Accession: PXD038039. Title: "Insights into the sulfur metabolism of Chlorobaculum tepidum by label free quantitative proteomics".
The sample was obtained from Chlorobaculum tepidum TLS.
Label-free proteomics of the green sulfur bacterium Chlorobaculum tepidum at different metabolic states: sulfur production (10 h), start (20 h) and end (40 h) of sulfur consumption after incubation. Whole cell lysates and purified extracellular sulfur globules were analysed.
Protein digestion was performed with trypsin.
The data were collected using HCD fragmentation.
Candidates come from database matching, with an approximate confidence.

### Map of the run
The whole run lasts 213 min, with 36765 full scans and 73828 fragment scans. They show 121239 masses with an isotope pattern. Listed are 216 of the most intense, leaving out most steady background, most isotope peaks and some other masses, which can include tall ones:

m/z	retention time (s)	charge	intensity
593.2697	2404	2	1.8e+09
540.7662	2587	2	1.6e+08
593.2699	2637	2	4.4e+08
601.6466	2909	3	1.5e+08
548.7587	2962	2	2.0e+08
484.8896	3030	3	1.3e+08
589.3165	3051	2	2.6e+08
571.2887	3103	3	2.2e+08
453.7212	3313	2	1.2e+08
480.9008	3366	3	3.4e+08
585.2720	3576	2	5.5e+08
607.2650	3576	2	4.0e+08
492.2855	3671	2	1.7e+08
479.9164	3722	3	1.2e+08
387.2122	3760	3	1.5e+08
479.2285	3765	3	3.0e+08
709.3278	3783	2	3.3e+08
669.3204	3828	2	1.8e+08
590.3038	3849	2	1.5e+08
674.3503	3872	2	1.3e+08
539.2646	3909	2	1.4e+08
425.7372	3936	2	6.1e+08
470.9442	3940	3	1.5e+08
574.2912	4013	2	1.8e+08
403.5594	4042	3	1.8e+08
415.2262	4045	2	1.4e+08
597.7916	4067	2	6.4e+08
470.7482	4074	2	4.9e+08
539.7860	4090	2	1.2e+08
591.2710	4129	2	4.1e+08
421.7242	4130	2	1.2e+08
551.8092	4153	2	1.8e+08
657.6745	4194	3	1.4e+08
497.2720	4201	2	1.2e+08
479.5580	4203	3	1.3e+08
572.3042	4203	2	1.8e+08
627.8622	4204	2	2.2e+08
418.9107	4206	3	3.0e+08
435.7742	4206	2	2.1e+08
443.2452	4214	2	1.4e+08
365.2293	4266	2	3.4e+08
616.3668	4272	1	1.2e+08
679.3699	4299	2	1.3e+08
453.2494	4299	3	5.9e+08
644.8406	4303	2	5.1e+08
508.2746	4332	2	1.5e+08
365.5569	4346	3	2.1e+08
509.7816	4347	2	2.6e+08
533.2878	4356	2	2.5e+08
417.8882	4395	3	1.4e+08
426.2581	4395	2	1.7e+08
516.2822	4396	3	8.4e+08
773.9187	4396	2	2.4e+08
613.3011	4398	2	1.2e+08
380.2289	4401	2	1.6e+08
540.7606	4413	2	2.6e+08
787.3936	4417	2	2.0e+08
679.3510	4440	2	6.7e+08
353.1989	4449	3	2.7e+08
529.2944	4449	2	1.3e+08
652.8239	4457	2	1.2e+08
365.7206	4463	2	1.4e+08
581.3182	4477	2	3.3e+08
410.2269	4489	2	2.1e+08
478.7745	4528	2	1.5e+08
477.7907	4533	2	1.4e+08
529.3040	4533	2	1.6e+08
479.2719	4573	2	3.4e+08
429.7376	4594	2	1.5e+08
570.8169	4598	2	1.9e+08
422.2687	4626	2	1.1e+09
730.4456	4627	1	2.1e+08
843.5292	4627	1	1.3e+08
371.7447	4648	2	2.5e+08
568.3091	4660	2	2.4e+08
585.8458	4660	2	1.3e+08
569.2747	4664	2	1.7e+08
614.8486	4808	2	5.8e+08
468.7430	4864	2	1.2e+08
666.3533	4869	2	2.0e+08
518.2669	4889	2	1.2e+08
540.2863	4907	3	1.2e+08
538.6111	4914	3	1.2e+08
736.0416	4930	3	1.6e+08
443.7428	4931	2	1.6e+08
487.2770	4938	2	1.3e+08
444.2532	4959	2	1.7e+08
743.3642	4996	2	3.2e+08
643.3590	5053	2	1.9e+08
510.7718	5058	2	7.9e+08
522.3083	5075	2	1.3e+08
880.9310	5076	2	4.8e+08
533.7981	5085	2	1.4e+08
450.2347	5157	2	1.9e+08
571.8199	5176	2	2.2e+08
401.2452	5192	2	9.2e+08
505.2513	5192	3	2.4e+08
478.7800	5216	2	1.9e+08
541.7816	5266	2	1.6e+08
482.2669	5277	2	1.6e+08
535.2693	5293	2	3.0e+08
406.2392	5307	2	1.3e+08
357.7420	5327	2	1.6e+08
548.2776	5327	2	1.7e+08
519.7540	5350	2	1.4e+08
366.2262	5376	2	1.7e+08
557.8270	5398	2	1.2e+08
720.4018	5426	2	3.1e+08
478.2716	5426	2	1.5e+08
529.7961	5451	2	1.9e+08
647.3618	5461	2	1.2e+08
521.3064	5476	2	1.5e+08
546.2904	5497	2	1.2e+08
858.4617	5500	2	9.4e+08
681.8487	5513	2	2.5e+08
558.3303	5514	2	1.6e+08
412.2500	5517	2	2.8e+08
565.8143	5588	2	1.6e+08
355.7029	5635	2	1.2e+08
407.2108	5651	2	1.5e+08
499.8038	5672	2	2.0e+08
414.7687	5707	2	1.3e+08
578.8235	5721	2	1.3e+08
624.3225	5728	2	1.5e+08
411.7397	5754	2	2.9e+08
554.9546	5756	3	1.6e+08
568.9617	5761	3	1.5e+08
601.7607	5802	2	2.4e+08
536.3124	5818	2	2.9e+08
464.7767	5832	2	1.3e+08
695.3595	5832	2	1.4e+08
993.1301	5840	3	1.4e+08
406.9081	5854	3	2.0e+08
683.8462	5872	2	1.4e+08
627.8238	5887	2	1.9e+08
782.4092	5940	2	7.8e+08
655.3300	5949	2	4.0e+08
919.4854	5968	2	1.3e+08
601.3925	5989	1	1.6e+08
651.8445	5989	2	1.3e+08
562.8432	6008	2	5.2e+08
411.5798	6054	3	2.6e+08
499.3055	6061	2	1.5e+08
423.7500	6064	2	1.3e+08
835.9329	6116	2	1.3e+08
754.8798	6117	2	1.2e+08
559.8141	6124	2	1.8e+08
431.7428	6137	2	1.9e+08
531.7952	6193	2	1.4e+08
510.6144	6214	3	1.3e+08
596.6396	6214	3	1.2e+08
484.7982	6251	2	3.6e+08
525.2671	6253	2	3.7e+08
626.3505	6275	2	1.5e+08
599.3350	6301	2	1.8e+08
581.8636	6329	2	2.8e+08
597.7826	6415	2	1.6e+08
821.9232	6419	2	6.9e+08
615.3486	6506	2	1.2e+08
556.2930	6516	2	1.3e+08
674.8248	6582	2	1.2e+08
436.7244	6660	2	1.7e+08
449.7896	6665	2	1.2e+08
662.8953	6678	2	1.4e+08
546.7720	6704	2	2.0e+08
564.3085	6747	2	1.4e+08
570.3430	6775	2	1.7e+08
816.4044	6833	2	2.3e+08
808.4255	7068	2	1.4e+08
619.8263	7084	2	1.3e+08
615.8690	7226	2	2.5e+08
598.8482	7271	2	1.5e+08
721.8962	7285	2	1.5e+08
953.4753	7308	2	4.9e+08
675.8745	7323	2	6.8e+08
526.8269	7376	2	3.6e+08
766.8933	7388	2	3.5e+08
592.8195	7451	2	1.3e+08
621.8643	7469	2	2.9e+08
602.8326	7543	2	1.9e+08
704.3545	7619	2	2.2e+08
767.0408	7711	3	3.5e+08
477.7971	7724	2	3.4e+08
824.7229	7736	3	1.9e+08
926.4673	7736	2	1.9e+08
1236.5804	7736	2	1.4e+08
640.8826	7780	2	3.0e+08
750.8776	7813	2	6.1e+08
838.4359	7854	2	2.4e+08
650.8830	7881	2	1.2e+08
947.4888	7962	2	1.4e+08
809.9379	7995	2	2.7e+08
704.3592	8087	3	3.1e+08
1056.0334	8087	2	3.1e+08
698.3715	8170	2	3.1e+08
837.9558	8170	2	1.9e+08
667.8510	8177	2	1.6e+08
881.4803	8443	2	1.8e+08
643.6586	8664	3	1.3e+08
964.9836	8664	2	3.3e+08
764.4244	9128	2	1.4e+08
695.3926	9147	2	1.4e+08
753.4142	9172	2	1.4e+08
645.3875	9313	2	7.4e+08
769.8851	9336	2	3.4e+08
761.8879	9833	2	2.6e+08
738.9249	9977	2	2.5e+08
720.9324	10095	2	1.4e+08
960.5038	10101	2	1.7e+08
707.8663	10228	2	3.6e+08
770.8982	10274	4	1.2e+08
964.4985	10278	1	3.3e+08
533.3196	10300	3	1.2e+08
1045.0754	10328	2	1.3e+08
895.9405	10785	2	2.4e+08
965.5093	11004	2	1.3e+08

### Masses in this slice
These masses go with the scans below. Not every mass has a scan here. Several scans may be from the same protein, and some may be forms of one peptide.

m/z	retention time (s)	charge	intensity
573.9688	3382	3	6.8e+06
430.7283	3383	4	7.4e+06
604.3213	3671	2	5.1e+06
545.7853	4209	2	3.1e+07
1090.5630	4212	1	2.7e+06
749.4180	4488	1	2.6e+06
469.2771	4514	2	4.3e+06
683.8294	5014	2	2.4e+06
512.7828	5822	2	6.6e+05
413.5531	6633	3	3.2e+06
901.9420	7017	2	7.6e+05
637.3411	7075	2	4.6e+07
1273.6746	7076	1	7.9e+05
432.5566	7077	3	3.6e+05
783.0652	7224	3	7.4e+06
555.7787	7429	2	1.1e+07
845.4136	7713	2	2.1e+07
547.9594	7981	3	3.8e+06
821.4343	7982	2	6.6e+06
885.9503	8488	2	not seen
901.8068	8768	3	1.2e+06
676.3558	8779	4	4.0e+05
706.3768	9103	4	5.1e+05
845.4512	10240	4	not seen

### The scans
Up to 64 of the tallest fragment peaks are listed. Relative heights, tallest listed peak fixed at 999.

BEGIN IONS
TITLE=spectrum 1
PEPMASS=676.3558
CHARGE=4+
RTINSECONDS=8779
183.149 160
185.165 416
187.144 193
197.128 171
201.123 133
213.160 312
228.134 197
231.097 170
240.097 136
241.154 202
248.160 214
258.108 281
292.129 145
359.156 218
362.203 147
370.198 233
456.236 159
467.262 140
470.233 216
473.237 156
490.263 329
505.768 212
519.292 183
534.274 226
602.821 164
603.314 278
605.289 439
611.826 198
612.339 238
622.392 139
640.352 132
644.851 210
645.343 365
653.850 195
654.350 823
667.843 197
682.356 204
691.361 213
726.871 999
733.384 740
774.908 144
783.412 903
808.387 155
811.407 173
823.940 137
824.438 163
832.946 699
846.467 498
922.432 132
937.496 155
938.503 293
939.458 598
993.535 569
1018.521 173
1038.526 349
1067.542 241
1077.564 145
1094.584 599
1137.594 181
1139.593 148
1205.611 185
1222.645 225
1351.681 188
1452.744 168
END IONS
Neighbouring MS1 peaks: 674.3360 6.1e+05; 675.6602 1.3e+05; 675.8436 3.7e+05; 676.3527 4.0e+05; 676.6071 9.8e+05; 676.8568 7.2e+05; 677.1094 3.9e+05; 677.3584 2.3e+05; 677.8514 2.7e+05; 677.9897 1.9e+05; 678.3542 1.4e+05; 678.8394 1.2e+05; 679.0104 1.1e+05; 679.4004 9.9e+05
Interpretation: LNKYYQEVVLTEQTFIKDQNTK
ID confidence: 0.99
Assignments:
mz,ion
248.160,y2
362.203,y3
490.263,y4
605.289,y5
733.384,y6
846.467,y7
993.535,y8
1094.584,y9
1222.645,y10
611.826,y10^2
1351.681,y11
1452.744,y12
726.871,y12^2
783.412,y13^2
832.946,y14^2
228.134,b2
519.292,b4
682.356,b5
939.458,b7
470.233,b7^2
1038.526,b8
1137.594,b9
473.237,y4-17
1077.564,y9-17
1205.611,y10-17
602.821,y10-18^2
603.314,y10-17^2
823.940,y14-18^2
824.438,y14-17^2
922.432,b7-17
185.165,VL-28 internal
213.160,VL internal
231.097,TE internal
240.097,QE-18 internal
258.108,QE internal
292.129,YQ internal
359.156,TEQ internal

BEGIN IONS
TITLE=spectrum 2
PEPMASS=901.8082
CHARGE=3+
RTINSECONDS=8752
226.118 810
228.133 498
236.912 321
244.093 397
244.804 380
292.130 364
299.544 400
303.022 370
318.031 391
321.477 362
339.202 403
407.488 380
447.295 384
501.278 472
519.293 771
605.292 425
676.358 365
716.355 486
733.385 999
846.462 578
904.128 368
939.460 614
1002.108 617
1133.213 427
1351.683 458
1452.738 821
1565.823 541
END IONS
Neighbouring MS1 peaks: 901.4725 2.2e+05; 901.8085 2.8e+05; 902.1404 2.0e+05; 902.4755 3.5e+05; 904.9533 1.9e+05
Interpretation: LNKYYQEVVLTEQTFIKDQNTK via the M+1 peak
ID confidence: 0.90
Assignments:
mz,ion
605.292,y5
733.385,y6
846.462,y7
1351.683,y11
1452.738,y12
1565.823,y13
228.133,b2
519.293,b4
939.460,b7
676.358,b11^2
716.355,y6-17
339.202,b3-17
501.278,b4-18
244.093,DQ internal
292.130,YQ internal

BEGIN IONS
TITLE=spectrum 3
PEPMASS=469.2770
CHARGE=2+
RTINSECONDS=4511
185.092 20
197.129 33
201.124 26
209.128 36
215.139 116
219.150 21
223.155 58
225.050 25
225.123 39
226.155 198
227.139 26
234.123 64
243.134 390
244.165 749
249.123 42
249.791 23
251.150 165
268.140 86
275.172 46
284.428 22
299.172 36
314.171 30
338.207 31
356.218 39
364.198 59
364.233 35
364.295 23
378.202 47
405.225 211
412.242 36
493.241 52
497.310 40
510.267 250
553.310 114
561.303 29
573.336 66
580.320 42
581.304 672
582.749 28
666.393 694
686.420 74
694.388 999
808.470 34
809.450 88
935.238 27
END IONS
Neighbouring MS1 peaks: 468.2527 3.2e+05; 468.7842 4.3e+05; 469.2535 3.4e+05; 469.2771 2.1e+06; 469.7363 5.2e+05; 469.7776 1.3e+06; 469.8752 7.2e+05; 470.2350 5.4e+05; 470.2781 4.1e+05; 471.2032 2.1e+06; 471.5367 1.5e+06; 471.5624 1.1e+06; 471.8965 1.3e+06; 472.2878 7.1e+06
Interpretation: [Gln->pyro-Glu]-QRIEALPK
ID confidence: 0.99
Assignments:
mz,ion
244.165,y2
268.140,b2
510.267,b4
581.304,b5
694.388,b6
226.155,y2-18
227.139,y2-17
364.198,b3-17
493.241,b4-17
553.310,a5
666.393,a6
215.139,IE-28 internal
225.123,IE-18 internal
243.134,IE internal
314.171,IEA internal
Apparently also in the isolation window: LHLGQIGAK (2+, m/z 468.78): b2 251.150, y3 275.172, b3 364.233, y6 573.336, y7 686.420

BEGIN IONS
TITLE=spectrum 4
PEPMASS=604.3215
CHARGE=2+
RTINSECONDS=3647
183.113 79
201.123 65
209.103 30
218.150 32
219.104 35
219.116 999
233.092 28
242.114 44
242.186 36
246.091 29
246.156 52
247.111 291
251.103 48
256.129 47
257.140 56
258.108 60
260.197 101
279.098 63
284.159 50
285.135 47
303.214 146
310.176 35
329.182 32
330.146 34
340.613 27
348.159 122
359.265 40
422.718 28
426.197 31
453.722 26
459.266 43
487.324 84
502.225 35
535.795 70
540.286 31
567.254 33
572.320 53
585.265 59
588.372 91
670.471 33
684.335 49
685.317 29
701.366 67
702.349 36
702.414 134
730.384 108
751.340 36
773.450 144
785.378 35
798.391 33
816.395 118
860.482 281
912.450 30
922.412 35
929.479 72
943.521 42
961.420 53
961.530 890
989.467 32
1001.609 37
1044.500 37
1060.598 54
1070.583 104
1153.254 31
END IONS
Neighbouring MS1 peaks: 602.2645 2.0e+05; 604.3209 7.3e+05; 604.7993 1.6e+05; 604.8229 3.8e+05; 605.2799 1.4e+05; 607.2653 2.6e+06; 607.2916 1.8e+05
Interpretation: M[Oxidation]VTSANTGAVLK
ID confidence: 0.99
Assignments:
mz,ion
260.197,y2
359.265,y3
487.324,y5
588.372,y6
702.414,y7
773.450,y8
860.482,y9
961.530,y10
1060.598,y11
247.111,b2
348.159,b3
242.186,y2-18
943.521,y10-18
183.113,b2-64
284.159,b3-64
330.146,b3-18
785.378,b9-64
1044.500,b11-17
219.116,a2
572.320,precursor-64^2
201.123,VT internal
329.182,TGAV internal

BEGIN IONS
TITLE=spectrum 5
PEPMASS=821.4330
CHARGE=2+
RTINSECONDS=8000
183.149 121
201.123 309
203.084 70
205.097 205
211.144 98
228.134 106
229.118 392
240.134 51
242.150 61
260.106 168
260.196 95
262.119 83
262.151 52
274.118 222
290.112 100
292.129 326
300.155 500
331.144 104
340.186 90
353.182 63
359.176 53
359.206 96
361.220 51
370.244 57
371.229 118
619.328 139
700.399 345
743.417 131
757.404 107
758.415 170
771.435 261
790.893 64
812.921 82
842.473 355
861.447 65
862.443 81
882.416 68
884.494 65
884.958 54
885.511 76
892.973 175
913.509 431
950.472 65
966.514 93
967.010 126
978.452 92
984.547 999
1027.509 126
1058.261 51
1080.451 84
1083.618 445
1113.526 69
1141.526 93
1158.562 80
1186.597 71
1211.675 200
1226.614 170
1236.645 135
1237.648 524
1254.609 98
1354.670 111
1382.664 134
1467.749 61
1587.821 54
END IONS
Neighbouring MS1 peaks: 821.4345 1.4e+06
Interpretation: DLAMQVAAAAPIEVSR
ID confidence: 0.99
Assignments:
mz,ion
262.151,y2
361.220,y3
700.399,y6
771.435,y7
842.473,y8
913.509,y9
984.547,y10
1083.618,y11
1211.675,y12
229.118,b2
300.155,b3
1467.749,b15
201.123,a2
812.921,precursor-17^2
183.149,PI-28 internal
203.084,AM internal
211.144,PI internal
228.134,QV internal
240.134,AAP internal
242.150,VAA internal
260.106,MQ internal
331.144,AMQ internal
340.186,PIE internal
359.176,MQV internal

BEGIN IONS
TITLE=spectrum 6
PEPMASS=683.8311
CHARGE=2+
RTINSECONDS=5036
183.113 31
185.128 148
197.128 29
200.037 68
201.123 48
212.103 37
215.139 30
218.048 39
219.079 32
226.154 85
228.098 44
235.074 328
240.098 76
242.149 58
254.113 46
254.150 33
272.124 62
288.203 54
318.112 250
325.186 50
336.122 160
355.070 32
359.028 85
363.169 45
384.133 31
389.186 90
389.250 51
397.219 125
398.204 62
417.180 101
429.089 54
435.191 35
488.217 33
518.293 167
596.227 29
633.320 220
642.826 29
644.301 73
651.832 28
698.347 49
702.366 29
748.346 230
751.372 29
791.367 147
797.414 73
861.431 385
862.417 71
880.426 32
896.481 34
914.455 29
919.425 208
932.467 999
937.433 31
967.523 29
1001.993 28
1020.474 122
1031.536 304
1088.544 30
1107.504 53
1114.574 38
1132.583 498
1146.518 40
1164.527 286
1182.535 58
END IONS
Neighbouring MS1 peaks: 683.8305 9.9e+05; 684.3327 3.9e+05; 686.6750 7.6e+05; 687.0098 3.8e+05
Interpretation: SM[Oxidation]TVALDDETIR
ID confidence: 0.99
Assignments:
mz,ion
288.203,y2
389.250,y3
518.293,y4
633.320,y5
748.346,y6
861.431,y7
932.467,y8
1031.536,y9
1132.583,y10
235.074,b2
336.122,b3
435.191,b4
914.455,y8-18
1114.574,y10-18
272.124,b3-64
318.112,b3-18
417.180,b4-18
488.217,b5-18
651.832,precursor-64^2
183.113,TV-18 internal
185.128,AL internal
197.128,TI-18 internal
201.123,TV internal
215.139,TI internal

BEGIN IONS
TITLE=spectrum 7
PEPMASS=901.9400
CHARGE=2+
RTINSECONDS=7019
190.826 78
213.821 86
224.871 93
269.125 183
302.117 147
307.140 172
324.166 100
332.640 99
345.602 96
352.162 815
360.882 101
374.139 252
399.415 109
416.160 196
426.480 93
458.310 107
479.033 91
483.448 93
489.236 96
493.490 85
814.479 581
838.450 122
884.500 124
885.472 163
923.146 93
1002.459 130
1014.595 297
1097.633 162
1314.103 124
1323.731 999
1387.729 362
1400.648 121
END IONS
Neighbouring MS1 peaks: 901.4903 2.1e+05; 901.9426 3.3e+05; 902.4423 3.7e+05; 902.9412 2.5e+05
Interpretation: GGPGM[Oxidation]PEM[Oxidation]LSPTSAIIGR
ID confidence: 0.90
Assignments:
mz,ion
458.310,y4
814.479,y8
1014.595,y10
1387.729,y13
269.125,b4
416.160,b5
1097.633,y11-64
1323.731,y13-64
352.162,b5-64
302.117,PGM[Oxidation] internal
374.139,M[Oxidation]PE internal

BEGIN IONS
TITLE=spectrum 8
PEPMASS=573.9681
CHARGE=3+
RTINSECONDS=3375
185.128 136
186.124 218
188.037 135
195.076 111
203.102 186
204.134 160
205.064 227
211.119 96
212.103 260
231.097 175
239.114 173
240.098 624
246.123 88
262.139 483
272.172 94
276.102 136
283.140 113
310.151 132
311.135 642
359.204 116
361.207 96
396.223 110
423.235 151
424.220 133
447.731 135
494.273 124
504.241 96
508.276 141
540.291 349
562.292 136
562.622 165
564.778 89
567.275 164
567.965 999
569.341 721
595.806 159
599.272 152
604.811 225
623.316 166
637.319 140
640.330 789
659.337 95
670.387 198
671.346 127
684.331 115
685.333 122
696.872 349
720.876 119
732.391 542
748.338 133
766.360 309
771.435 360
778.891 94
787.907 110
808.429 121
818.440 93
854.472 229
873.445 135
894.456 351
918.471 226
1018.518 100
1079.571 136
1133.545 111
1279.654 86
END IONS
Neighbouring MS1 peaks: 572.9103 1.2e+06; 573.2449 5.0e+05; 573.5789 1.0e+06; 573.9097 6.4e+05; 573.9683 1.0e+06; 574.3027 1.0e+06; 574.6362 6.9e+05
Interpretation: QQALAEGKKEEFVDK
ID confidence: 0.99
Assignments:
mz,ion
262.139,y2
361.207,y3
508.276,y4
637.319,y5
766.360,y6
894.456,y7
447.731,y7^2
1079.571,y9
540.291,y9^2
604.811,y10^2
1279.654,y11
640.330,y11^2
696.872,y12^2
732.391,y13^2
595.806,y10-18^2
787.907,y14-17^2
239.114,b2-18
240.098,b2-17
310.151,b3-18
311.135,b3-17
423.235,b4-18
424.220,b4-17
494.273,b5-18
623.316,b6-18
808.429,b8-18
671.346,b12-18^2
720.876,b13-18^2
778.891,b14-17^2
567.965,precursor-18^3
185.128,AL internal
186.124,GK internal
Apparently also in the isolation window: TEM[Oxidation]TTPLSPR (2+, m/z 574.78): b2 231.097, y2 272.172, y3 359.204, y5 569.341, y6 670.387, y7 771.435, y8 918.471

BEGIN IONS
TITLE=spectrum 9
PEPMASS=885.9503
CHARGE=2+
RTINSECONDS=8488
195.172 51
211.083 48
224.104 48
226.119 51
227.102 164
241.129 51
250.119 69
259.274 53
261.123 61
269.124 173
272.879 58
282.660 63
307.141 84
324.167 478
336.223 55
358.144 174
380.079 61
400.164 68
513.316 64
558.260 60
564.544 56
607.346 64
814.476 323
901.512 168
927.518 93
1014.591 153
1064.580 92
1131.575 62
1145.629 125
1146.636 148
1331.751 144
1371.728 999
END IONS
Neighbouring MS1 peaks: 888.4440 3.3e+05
Relative to scan 7, the neutral mass is about 31.98 Da lighter. Recurring here: that scan's b4, y8 and y10.
Interpretation: GGPGMPEMLSPTSAIIGR
ID confidence: 0.90
Assignments:
mz,ion
814.476,y8
901.512,y9
1014.591,y10
1145.629,y11
1371.728,y13
269.124,b4
400.164,b5
241.129,a4
227.102,PE internal
358.144,MPE internal
558.260,PEMLS internal
1146.636,y11 13C

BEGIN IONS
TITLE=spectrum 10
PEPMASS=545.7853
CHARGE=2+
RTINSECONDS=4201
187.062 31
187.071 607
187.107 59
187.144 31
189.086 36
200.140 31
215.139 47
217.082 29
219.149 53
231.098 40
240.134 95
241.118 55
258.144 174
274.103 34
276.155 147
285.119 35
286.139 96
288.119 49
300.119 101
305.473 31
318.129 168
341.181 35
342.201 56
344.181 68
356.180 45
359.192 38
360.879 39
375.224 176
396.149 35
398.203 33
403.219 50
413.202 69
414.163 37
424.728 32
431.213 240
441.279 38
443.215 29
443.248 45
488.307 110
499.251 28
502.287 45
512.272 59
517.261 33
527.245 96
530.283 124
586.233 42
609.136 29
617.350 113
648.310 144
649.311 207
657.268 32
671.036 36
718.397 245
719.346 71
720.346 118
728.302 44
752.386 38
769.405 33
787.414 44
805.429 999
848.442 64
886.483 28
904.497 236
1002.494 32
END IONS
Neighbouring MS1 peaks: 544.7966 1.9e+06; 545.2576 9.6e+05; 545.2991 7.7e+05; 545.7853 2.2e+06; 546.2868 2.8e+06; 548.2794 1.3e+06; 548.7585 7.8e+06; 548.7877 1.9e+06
Interpretation: DAVSTELVEK
ID confidence: 0.99
Assignments:
mz,ion
276.155,y2
375.224,y3
488.307,y4
617.350,y5
718.397,y6
805.429,y7
403.219,y7^2
904.497,y8
187.071,b2
286.139,b3
787.414,y7-18
886.483,y8-18
258.144,a3
187.107,VS internal
189.086,ST internal
231.098,TE internal
300.119,STE-18 internal
318.129,STE internal
342.201,ELV internal
344.181,TEL internal
359.192,AVST internal
431.213,STEL internal
443.248,TELV internal

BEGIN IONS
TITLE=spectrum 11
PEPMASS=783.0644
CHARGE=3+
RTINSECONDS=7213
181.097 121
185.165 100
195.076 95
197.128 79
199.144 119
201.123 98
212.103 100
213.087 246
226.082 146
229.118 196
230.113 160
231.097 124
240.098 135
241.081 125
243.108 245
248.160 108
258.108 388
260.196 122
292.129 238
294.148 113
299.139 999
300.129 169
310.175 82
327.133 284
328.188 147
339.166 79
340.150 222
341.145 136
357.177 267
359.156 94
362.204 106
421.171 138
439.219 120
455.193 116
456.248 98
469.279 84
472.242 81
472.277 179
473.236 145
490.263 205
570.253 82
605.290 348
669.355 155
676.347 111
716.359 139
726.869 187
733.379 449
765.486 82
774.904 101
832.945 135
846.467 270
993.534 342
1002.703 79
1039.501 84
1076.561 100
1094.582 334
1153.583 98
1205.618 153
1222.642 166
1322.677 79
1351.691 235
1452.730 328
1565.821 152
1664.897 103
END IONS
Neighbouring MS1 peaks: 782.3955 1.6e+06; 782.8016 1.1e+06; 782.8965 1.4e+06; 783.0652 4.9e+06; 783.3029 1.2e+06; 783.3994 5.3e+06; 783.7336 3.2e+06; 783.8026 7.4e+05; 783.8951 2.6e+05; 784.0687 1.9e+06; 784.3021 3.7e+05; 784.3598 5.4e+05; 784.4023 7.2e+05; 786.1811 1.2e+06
Against scan 1, the neutral mass is about 355.22 Da lighter. Shared peaks include that scan's y7, y8, y9, y10, y11, y12, y12^2 and y14^2. Shifted by that mass: scan 1's b5 to 327.133 (b2 here).
Interpretation: YYQEVVLTEQTFIKDQNTK
ID confidence: 0.99
Assignments:
mz,ion
248.160,y2
362.204,y3
490.263,y4
605.290,y5
733.379,y6
846.467,y7
993.534,y8
1094.582,y9
1222.642,y10
1351.691,y11
676.347,y11^2
1452.730,y12
726.869,y12^2
1565.821,y13
1664.897,y14
832.945,y14^2
327.133,b2
455.193,b3
473.236,y4-17
716.359,y6-17
1076.561,y9-18
1205.618,y10-17
774.904,y13-17^2
299.139,a2
199.144,VV internal
201.123,EV-28 internal
212.103,QT-18 internal
213.087,TE-18 internal
229.118,EV internal
230.113,QT internal
231.097,TE internal
240.098,QE-18 internal
243.108,QN internal
258.108,QE internal
292.129,YQ internal
310.175,EVV-18 internal
328.188,EVV internal
339.166,QEV-18 internal
341.145,TEQ-18 internal
357.177,QEV internal
359.156,TEQ internal
421.171,YQE internal
456.248,QEVV internal
472.242,LTEQ internal

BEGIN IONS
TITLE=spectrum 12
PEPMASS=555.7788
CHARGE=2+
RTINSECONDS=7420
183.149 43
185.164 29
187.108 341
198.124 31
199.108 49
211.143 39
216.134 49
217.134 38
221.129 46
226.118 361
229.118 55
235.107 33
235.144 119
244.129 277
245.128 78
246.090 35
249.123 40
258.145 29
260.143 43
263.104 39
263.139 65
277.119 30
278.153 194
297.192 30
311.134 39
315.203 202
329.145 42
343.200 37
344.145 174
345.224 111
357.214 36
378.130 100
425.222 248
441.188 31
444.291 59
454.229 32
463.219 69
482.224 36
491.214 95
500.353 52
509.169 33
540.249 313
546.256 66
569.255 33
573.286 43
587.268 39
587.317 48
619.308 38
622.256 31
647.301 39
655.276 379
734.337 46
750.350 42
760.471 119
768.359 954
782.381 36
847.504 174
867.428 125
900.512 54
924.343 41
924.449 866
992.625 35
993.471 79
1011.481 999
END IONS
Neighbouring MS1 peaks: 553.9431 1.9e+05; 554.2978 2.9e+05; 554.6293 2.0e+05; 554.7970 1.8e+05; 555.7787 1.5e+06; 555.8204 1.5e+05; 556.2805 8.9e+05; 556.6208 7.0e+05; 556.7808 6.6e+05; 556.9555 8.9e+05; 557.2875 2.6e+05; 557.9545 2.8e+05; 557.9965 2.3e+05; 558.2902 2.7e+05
Interpretation: VSGVLDDFMK
ID confidence: 0.99
Assignments:
mz,ion
278.153,y2
425.222,y3
540.249,y4
655.276,y5
768.359,y6
867.428,y7
924.449,y8
1011.481,y9
187.108,b2
244.129,b3
343.200,b4
260.143,y2-18
750.350,y6-18
993.471,y9-18
226.118,b3-18
216.134,a3
315.203,a4
229.118,LD internal
235.107,DF-28 internal
263.104,DF internal
344.145,LDD internal
357.214,SGVL internal
378.130,DDF internal
491.214,LDDF internal
509.169,DDFM internal

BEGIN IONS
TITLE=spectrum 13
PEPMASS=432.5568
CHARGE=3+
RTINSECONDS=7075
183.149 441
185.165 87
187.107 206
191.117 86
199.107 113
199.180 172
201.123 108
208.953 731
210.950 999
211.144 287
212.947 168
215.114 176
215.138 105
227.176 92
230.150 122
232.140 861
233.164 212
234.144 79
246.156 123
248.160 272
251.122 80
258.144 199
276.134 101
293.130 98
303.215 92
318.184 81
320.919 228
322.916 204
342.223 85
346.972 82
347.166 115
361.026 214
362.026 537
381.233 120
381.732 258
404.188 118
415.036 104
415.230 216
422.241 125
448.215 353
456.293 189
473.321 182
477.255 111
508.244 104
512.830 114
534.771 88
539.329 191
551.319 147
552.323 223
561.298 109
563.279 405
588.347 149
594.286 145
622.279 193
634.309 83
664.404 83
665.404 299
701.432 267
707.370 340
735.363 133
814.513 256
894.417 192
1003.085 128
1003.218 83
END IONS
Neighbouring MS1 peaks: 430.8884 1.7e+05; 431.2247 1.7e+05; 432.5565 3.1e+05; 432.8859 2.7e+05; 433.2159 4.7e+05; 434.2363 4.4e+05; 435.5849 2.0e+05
Interpretation: GLGDSVALITDGR with a sodium ion in place of a proton (+21.982 Da); the site is not settled
ID confidence: 0.90
Assignments:
mz,ion
232.140,y2
347.166,y3
448.215,y4
561.298,y5
534.771,y10^2
563.279,y11^2
622.279,b7
735.363,b8
215.114,y2-17
594.286,a7
707.370,a8

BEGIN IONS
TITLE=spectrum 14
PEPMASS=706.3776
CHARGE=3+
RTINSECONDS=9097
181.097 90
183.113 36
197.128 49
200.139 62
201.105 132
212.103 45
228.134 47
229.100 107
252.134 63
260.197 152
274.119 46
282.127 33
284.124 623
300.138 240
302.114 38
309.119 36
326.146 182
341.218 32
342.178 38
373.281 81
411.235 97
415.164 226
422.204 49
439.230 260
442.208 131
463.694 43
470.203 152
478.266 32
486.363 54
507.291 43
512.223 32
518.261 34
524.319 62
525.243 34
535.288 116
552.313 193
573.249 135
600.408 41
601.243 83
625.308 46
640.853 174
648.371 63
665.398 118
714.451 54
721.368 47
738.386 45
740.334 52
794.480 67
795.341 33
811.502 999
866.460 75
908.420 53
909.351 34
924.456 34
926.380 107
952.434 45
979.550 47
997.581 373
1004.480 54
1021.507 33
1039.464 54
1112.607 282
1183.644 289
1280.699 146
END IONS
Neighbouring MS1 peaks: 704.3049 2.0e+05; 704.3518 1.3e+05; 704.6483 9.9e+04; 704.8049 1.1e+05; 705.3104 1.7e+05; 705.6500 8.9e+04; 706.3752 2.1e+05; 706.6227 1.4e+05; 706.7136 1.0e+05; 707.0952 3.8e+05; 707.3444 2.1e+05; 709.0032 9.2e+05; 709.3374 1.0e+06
Interpretation: LNKYYQ[Deamidated]EVVLTEQTFIK
ID confidence: 0.20
Alternative assignments: LN[Deamidated]KYYQEVVLTEQTFIK (0.05)
Assignments for the first candidate:
mz,ion
260.197,y2
866.460,y7
979.550,y8
228.134,b2
1021.507,b8-18
200.139,a2

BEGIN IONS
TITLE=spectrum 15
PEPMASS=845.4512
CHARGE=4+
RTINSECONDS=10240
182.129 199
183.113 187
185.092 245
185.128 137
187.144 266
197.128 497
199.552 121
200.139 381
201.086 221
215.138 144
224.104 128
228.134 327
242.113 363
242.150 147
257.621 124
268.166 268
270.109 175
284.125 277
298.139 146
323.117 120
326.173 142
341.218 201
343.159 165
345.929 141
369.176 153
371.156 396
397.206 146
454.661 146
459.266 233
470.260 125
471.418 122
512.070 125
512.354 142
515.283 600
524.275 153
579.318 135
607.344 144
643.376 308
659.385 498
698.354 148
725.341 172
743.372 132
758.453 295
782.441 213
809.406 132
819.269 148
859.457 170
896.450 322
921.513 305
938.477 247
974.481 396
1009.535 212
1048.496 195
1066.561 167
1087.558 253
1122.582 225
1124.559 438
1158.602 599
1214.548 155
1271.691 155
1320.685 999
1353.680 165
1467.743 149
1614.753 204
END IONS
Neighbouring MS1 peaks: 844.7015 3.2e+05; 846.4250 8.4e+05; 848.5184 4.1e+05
Interpretation: LTAEAGVLESYIHPGSQLGALIAIDTDKPAEAK
ID confidence: 0.90
Assignments:
mz,ion
515.283,y5
643.376,y6
859.457,y8
974.481,y9
1087.558,y10
1158.602,y11
1271.691,y12
1066.561,y21^2
215.138,b2
200.139,y2-18
197.128,b2-18
268.166,b3-18
397.206,b4-18
187.144,a2
224.104,PGS-18 internal
228.134,AGV internal
242.113,PGS internal
242.150,LGA internal
298.139,PAE internal
341.218,AGVL internal
369.176,PAEA internal

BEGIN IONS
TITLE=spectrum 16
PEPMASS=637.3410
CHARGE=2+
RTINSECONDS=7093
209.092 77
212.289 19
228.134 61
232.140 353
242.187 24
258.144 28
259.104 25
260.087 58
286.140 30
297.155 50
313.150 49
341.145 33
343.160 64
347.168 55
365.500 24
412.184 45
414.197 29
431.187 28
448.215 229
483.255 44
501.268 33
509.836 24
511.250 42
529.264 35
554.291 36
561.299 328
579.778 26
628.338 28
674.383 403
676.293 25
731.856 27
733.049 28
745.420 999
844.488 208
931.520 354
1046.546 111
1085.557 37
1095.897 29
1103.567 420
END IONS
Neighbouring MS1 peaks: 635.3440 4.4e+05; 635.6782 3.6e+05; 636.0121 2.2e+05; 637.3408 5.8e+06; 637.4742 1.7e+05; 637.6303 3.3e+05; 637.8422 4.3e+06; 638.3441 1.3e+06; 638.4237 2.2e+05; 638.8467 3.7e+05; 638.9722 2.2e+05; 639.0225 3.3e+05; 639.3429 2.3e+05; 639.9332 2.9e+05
Against scan 13, this peptide measures about 21.98 Da lighter. The peaks in common include that scan's y2, y3, y4 and y5.
Interpretation: GLGDSVALITDGR
ID confidence: 0.99
Assignments:
mz,ion
232.140,y2
347.168,y3
448.215,y4
561.299,y5
674.383,y6
745.420,y7
844.488,y8
931.520,y9
1046.546,y10
1103.567,y11
228.134,b3
343.160,b4
529.264,b6
431.187,y4-17
1085.557,y11-18
412.184,b5-18
511.250,b6-18
501.268,a6
628.338,precursor-18^2
258.144,SVA internal
260.087,GDS internal
286.140,LGD internal

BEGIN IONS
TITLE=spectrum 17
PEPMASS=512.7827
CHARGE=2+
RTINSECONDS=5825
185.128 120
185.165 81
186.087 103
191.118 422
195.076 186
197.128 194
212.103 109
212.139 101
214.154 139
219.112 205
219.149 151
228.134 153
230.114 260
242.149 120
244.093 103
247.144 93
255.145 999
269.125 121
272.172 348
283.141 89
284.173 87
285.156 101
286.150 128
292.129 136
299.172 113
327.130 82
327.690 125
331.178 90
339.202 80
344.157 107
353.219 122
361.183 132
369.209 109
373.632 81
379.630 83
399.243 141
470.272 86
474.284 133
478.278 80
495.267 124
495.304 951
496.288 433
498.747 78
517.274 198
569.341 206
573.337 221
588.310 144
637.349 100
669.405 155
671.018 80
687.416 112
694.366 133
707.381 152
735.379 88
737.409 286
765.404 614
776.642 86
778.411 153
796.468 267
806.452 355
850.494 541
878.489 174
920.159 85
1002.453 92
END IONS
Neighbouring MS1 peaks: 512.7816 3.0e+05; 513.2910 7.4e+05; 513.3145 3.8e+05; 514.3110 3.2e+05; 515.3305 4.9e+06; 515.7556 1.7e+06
Interpretation: AFVRYQLGA
ID confidence: 0.99
Assignments:
mz,ion
707.381,y6
806.452,y7
219.112,b2
474.284,b4
637.349,b5
765.404,b6
878.489,b7
242.149,y3-18
191.118,a2
737.409,a6
850.494,a7

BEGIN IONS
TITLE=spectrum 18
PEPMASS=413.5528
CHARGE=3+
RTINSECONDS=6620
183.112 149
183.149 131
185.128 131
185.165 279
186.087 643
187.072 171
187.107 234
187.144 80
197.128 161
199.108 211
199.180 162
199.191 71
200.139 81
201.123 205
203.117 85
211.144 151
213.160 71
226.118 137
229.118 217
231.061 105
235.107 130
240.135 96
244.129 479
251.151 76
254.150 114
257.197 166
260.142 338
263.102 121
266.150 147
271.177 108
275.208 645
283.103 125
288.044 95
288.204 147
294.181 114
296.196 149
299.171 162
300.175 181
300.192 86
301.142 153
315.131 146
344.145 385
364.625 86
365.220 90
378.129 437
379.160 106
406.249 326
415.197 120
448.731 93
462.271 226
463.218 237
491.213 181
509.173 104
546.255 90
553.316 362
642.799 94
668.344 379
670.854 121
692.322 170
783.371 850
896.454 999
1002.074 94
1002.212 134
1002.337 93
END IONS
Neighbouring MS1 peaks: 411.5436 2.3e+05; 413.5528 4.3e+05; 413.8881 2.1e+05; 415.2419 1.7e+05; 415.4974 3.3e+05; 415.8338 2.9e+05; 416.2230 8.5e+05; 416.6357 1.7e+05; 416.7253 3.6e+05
Relative to scan 12, this peptide measures about 128.09 Da heavier. The peaks in common include scan 12's b2 and b3. Shifted by that mass: that scan's y2 to 406.249 (y3 here), y3 to 553.316 (y4 here), y4 to 668.344 (y5 here), y5 to 783.371 (y6 here), y6 to 896.454 (y7 here).
Interpretation: VSGVLDDFMKK
ID confidence: 0.99
Assignments:
mz,ion
275.208,y2
406.249,y3
553.316,y4
668.344,y5
783.371,y6
896.454,y7
448.731,y7^2
187.107,b2
244.129,b3
257.197,y2-18
226.118,b3-18
344.145,LDD internal
378.129,DDF internal
491.213,LDDF internal
509.173,DDFM internal

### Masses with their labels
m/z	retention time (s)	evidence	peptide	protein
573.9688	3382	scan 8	QQALAEGKKEEFVDK	tsf
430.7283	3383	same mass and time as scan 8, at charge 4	QQALAEGKKEEFVDK	tsf
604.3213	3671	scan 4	M[Oxidation]VTSANTGAVLK	ilvD
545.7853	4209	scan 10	DAVSTELVEK	tsf
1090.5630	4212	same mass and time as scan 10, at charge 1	DAVSTELVEK	tsf
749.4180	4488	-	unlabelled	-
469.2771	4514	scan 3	[Gln->pyro-Glu]-QRIEALPK	ilvD
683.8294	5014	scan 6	SM[Oxidation]TVALDDETIR	ilvD
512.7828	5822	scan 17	AFVRYQLGA	tsf
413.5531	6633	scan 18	VSGVLDDFMKK	tsf
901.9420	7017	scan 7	GGPGM[Oxidation]PEM[Oxidation]LSPTSAIIGR	ilvD
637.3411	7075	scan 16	GLGDSVALITDGR	ilvD
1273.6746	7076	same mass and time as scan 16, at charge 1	GLGDSVALITDGR	ilvD
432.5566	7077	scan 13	GLGDSVALITDGR with a sodium ion in place of a proton (+21.982 Da) (unlocalised)	ilvD
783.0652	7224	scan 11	YYQEVVLTEQTFIKDQNTK	tsf
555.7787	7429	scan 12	VSGVLDDFMK	tsf
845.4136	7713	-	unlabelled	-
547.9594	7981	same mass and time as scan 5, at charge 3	DLAMQVAAAAPIEVSR	tsf
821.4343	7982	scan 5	DLAMQVAAAAPIEVSR	tsf
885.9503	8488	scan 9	GGPGMPEMLSPTSAIIGR	ilvD
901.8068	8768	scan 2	LNKYYQEVVLTEQTFIKDQNTK via the M+1 peak	tsf
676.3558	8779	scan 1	LNKYYQEVVLTEQTFIKDQNTK	tsf
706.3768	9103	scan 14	LNKYYQ[Deamidated]EVVLTEQTFIK (only a guess)	tsf, if the peptide is right
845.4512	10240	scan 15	LTAEAGVLESYIHPGSQLGALIAIDTDKPAEAK	tsf

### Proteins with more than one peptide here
- Scans 1, 2, 5, 8, 10, 11, 12, 15, 17 and 18: 9 peptides of Elongation factor Ts (tsf, Q8KBK7). These scans cover residues 150-182, 187-212, 219-233, 239-271 and 280-288 of its 288 residues. Scan 14 may belong here too.
- Scans 3, 4, 6, 7, 9, 13 and 16: 5 peptides of Dihydroxy-acid dehydratase (ilvD, Q8KER4). These scans cover residues 441-471, 511-530 and 546-557 of its 560 residues.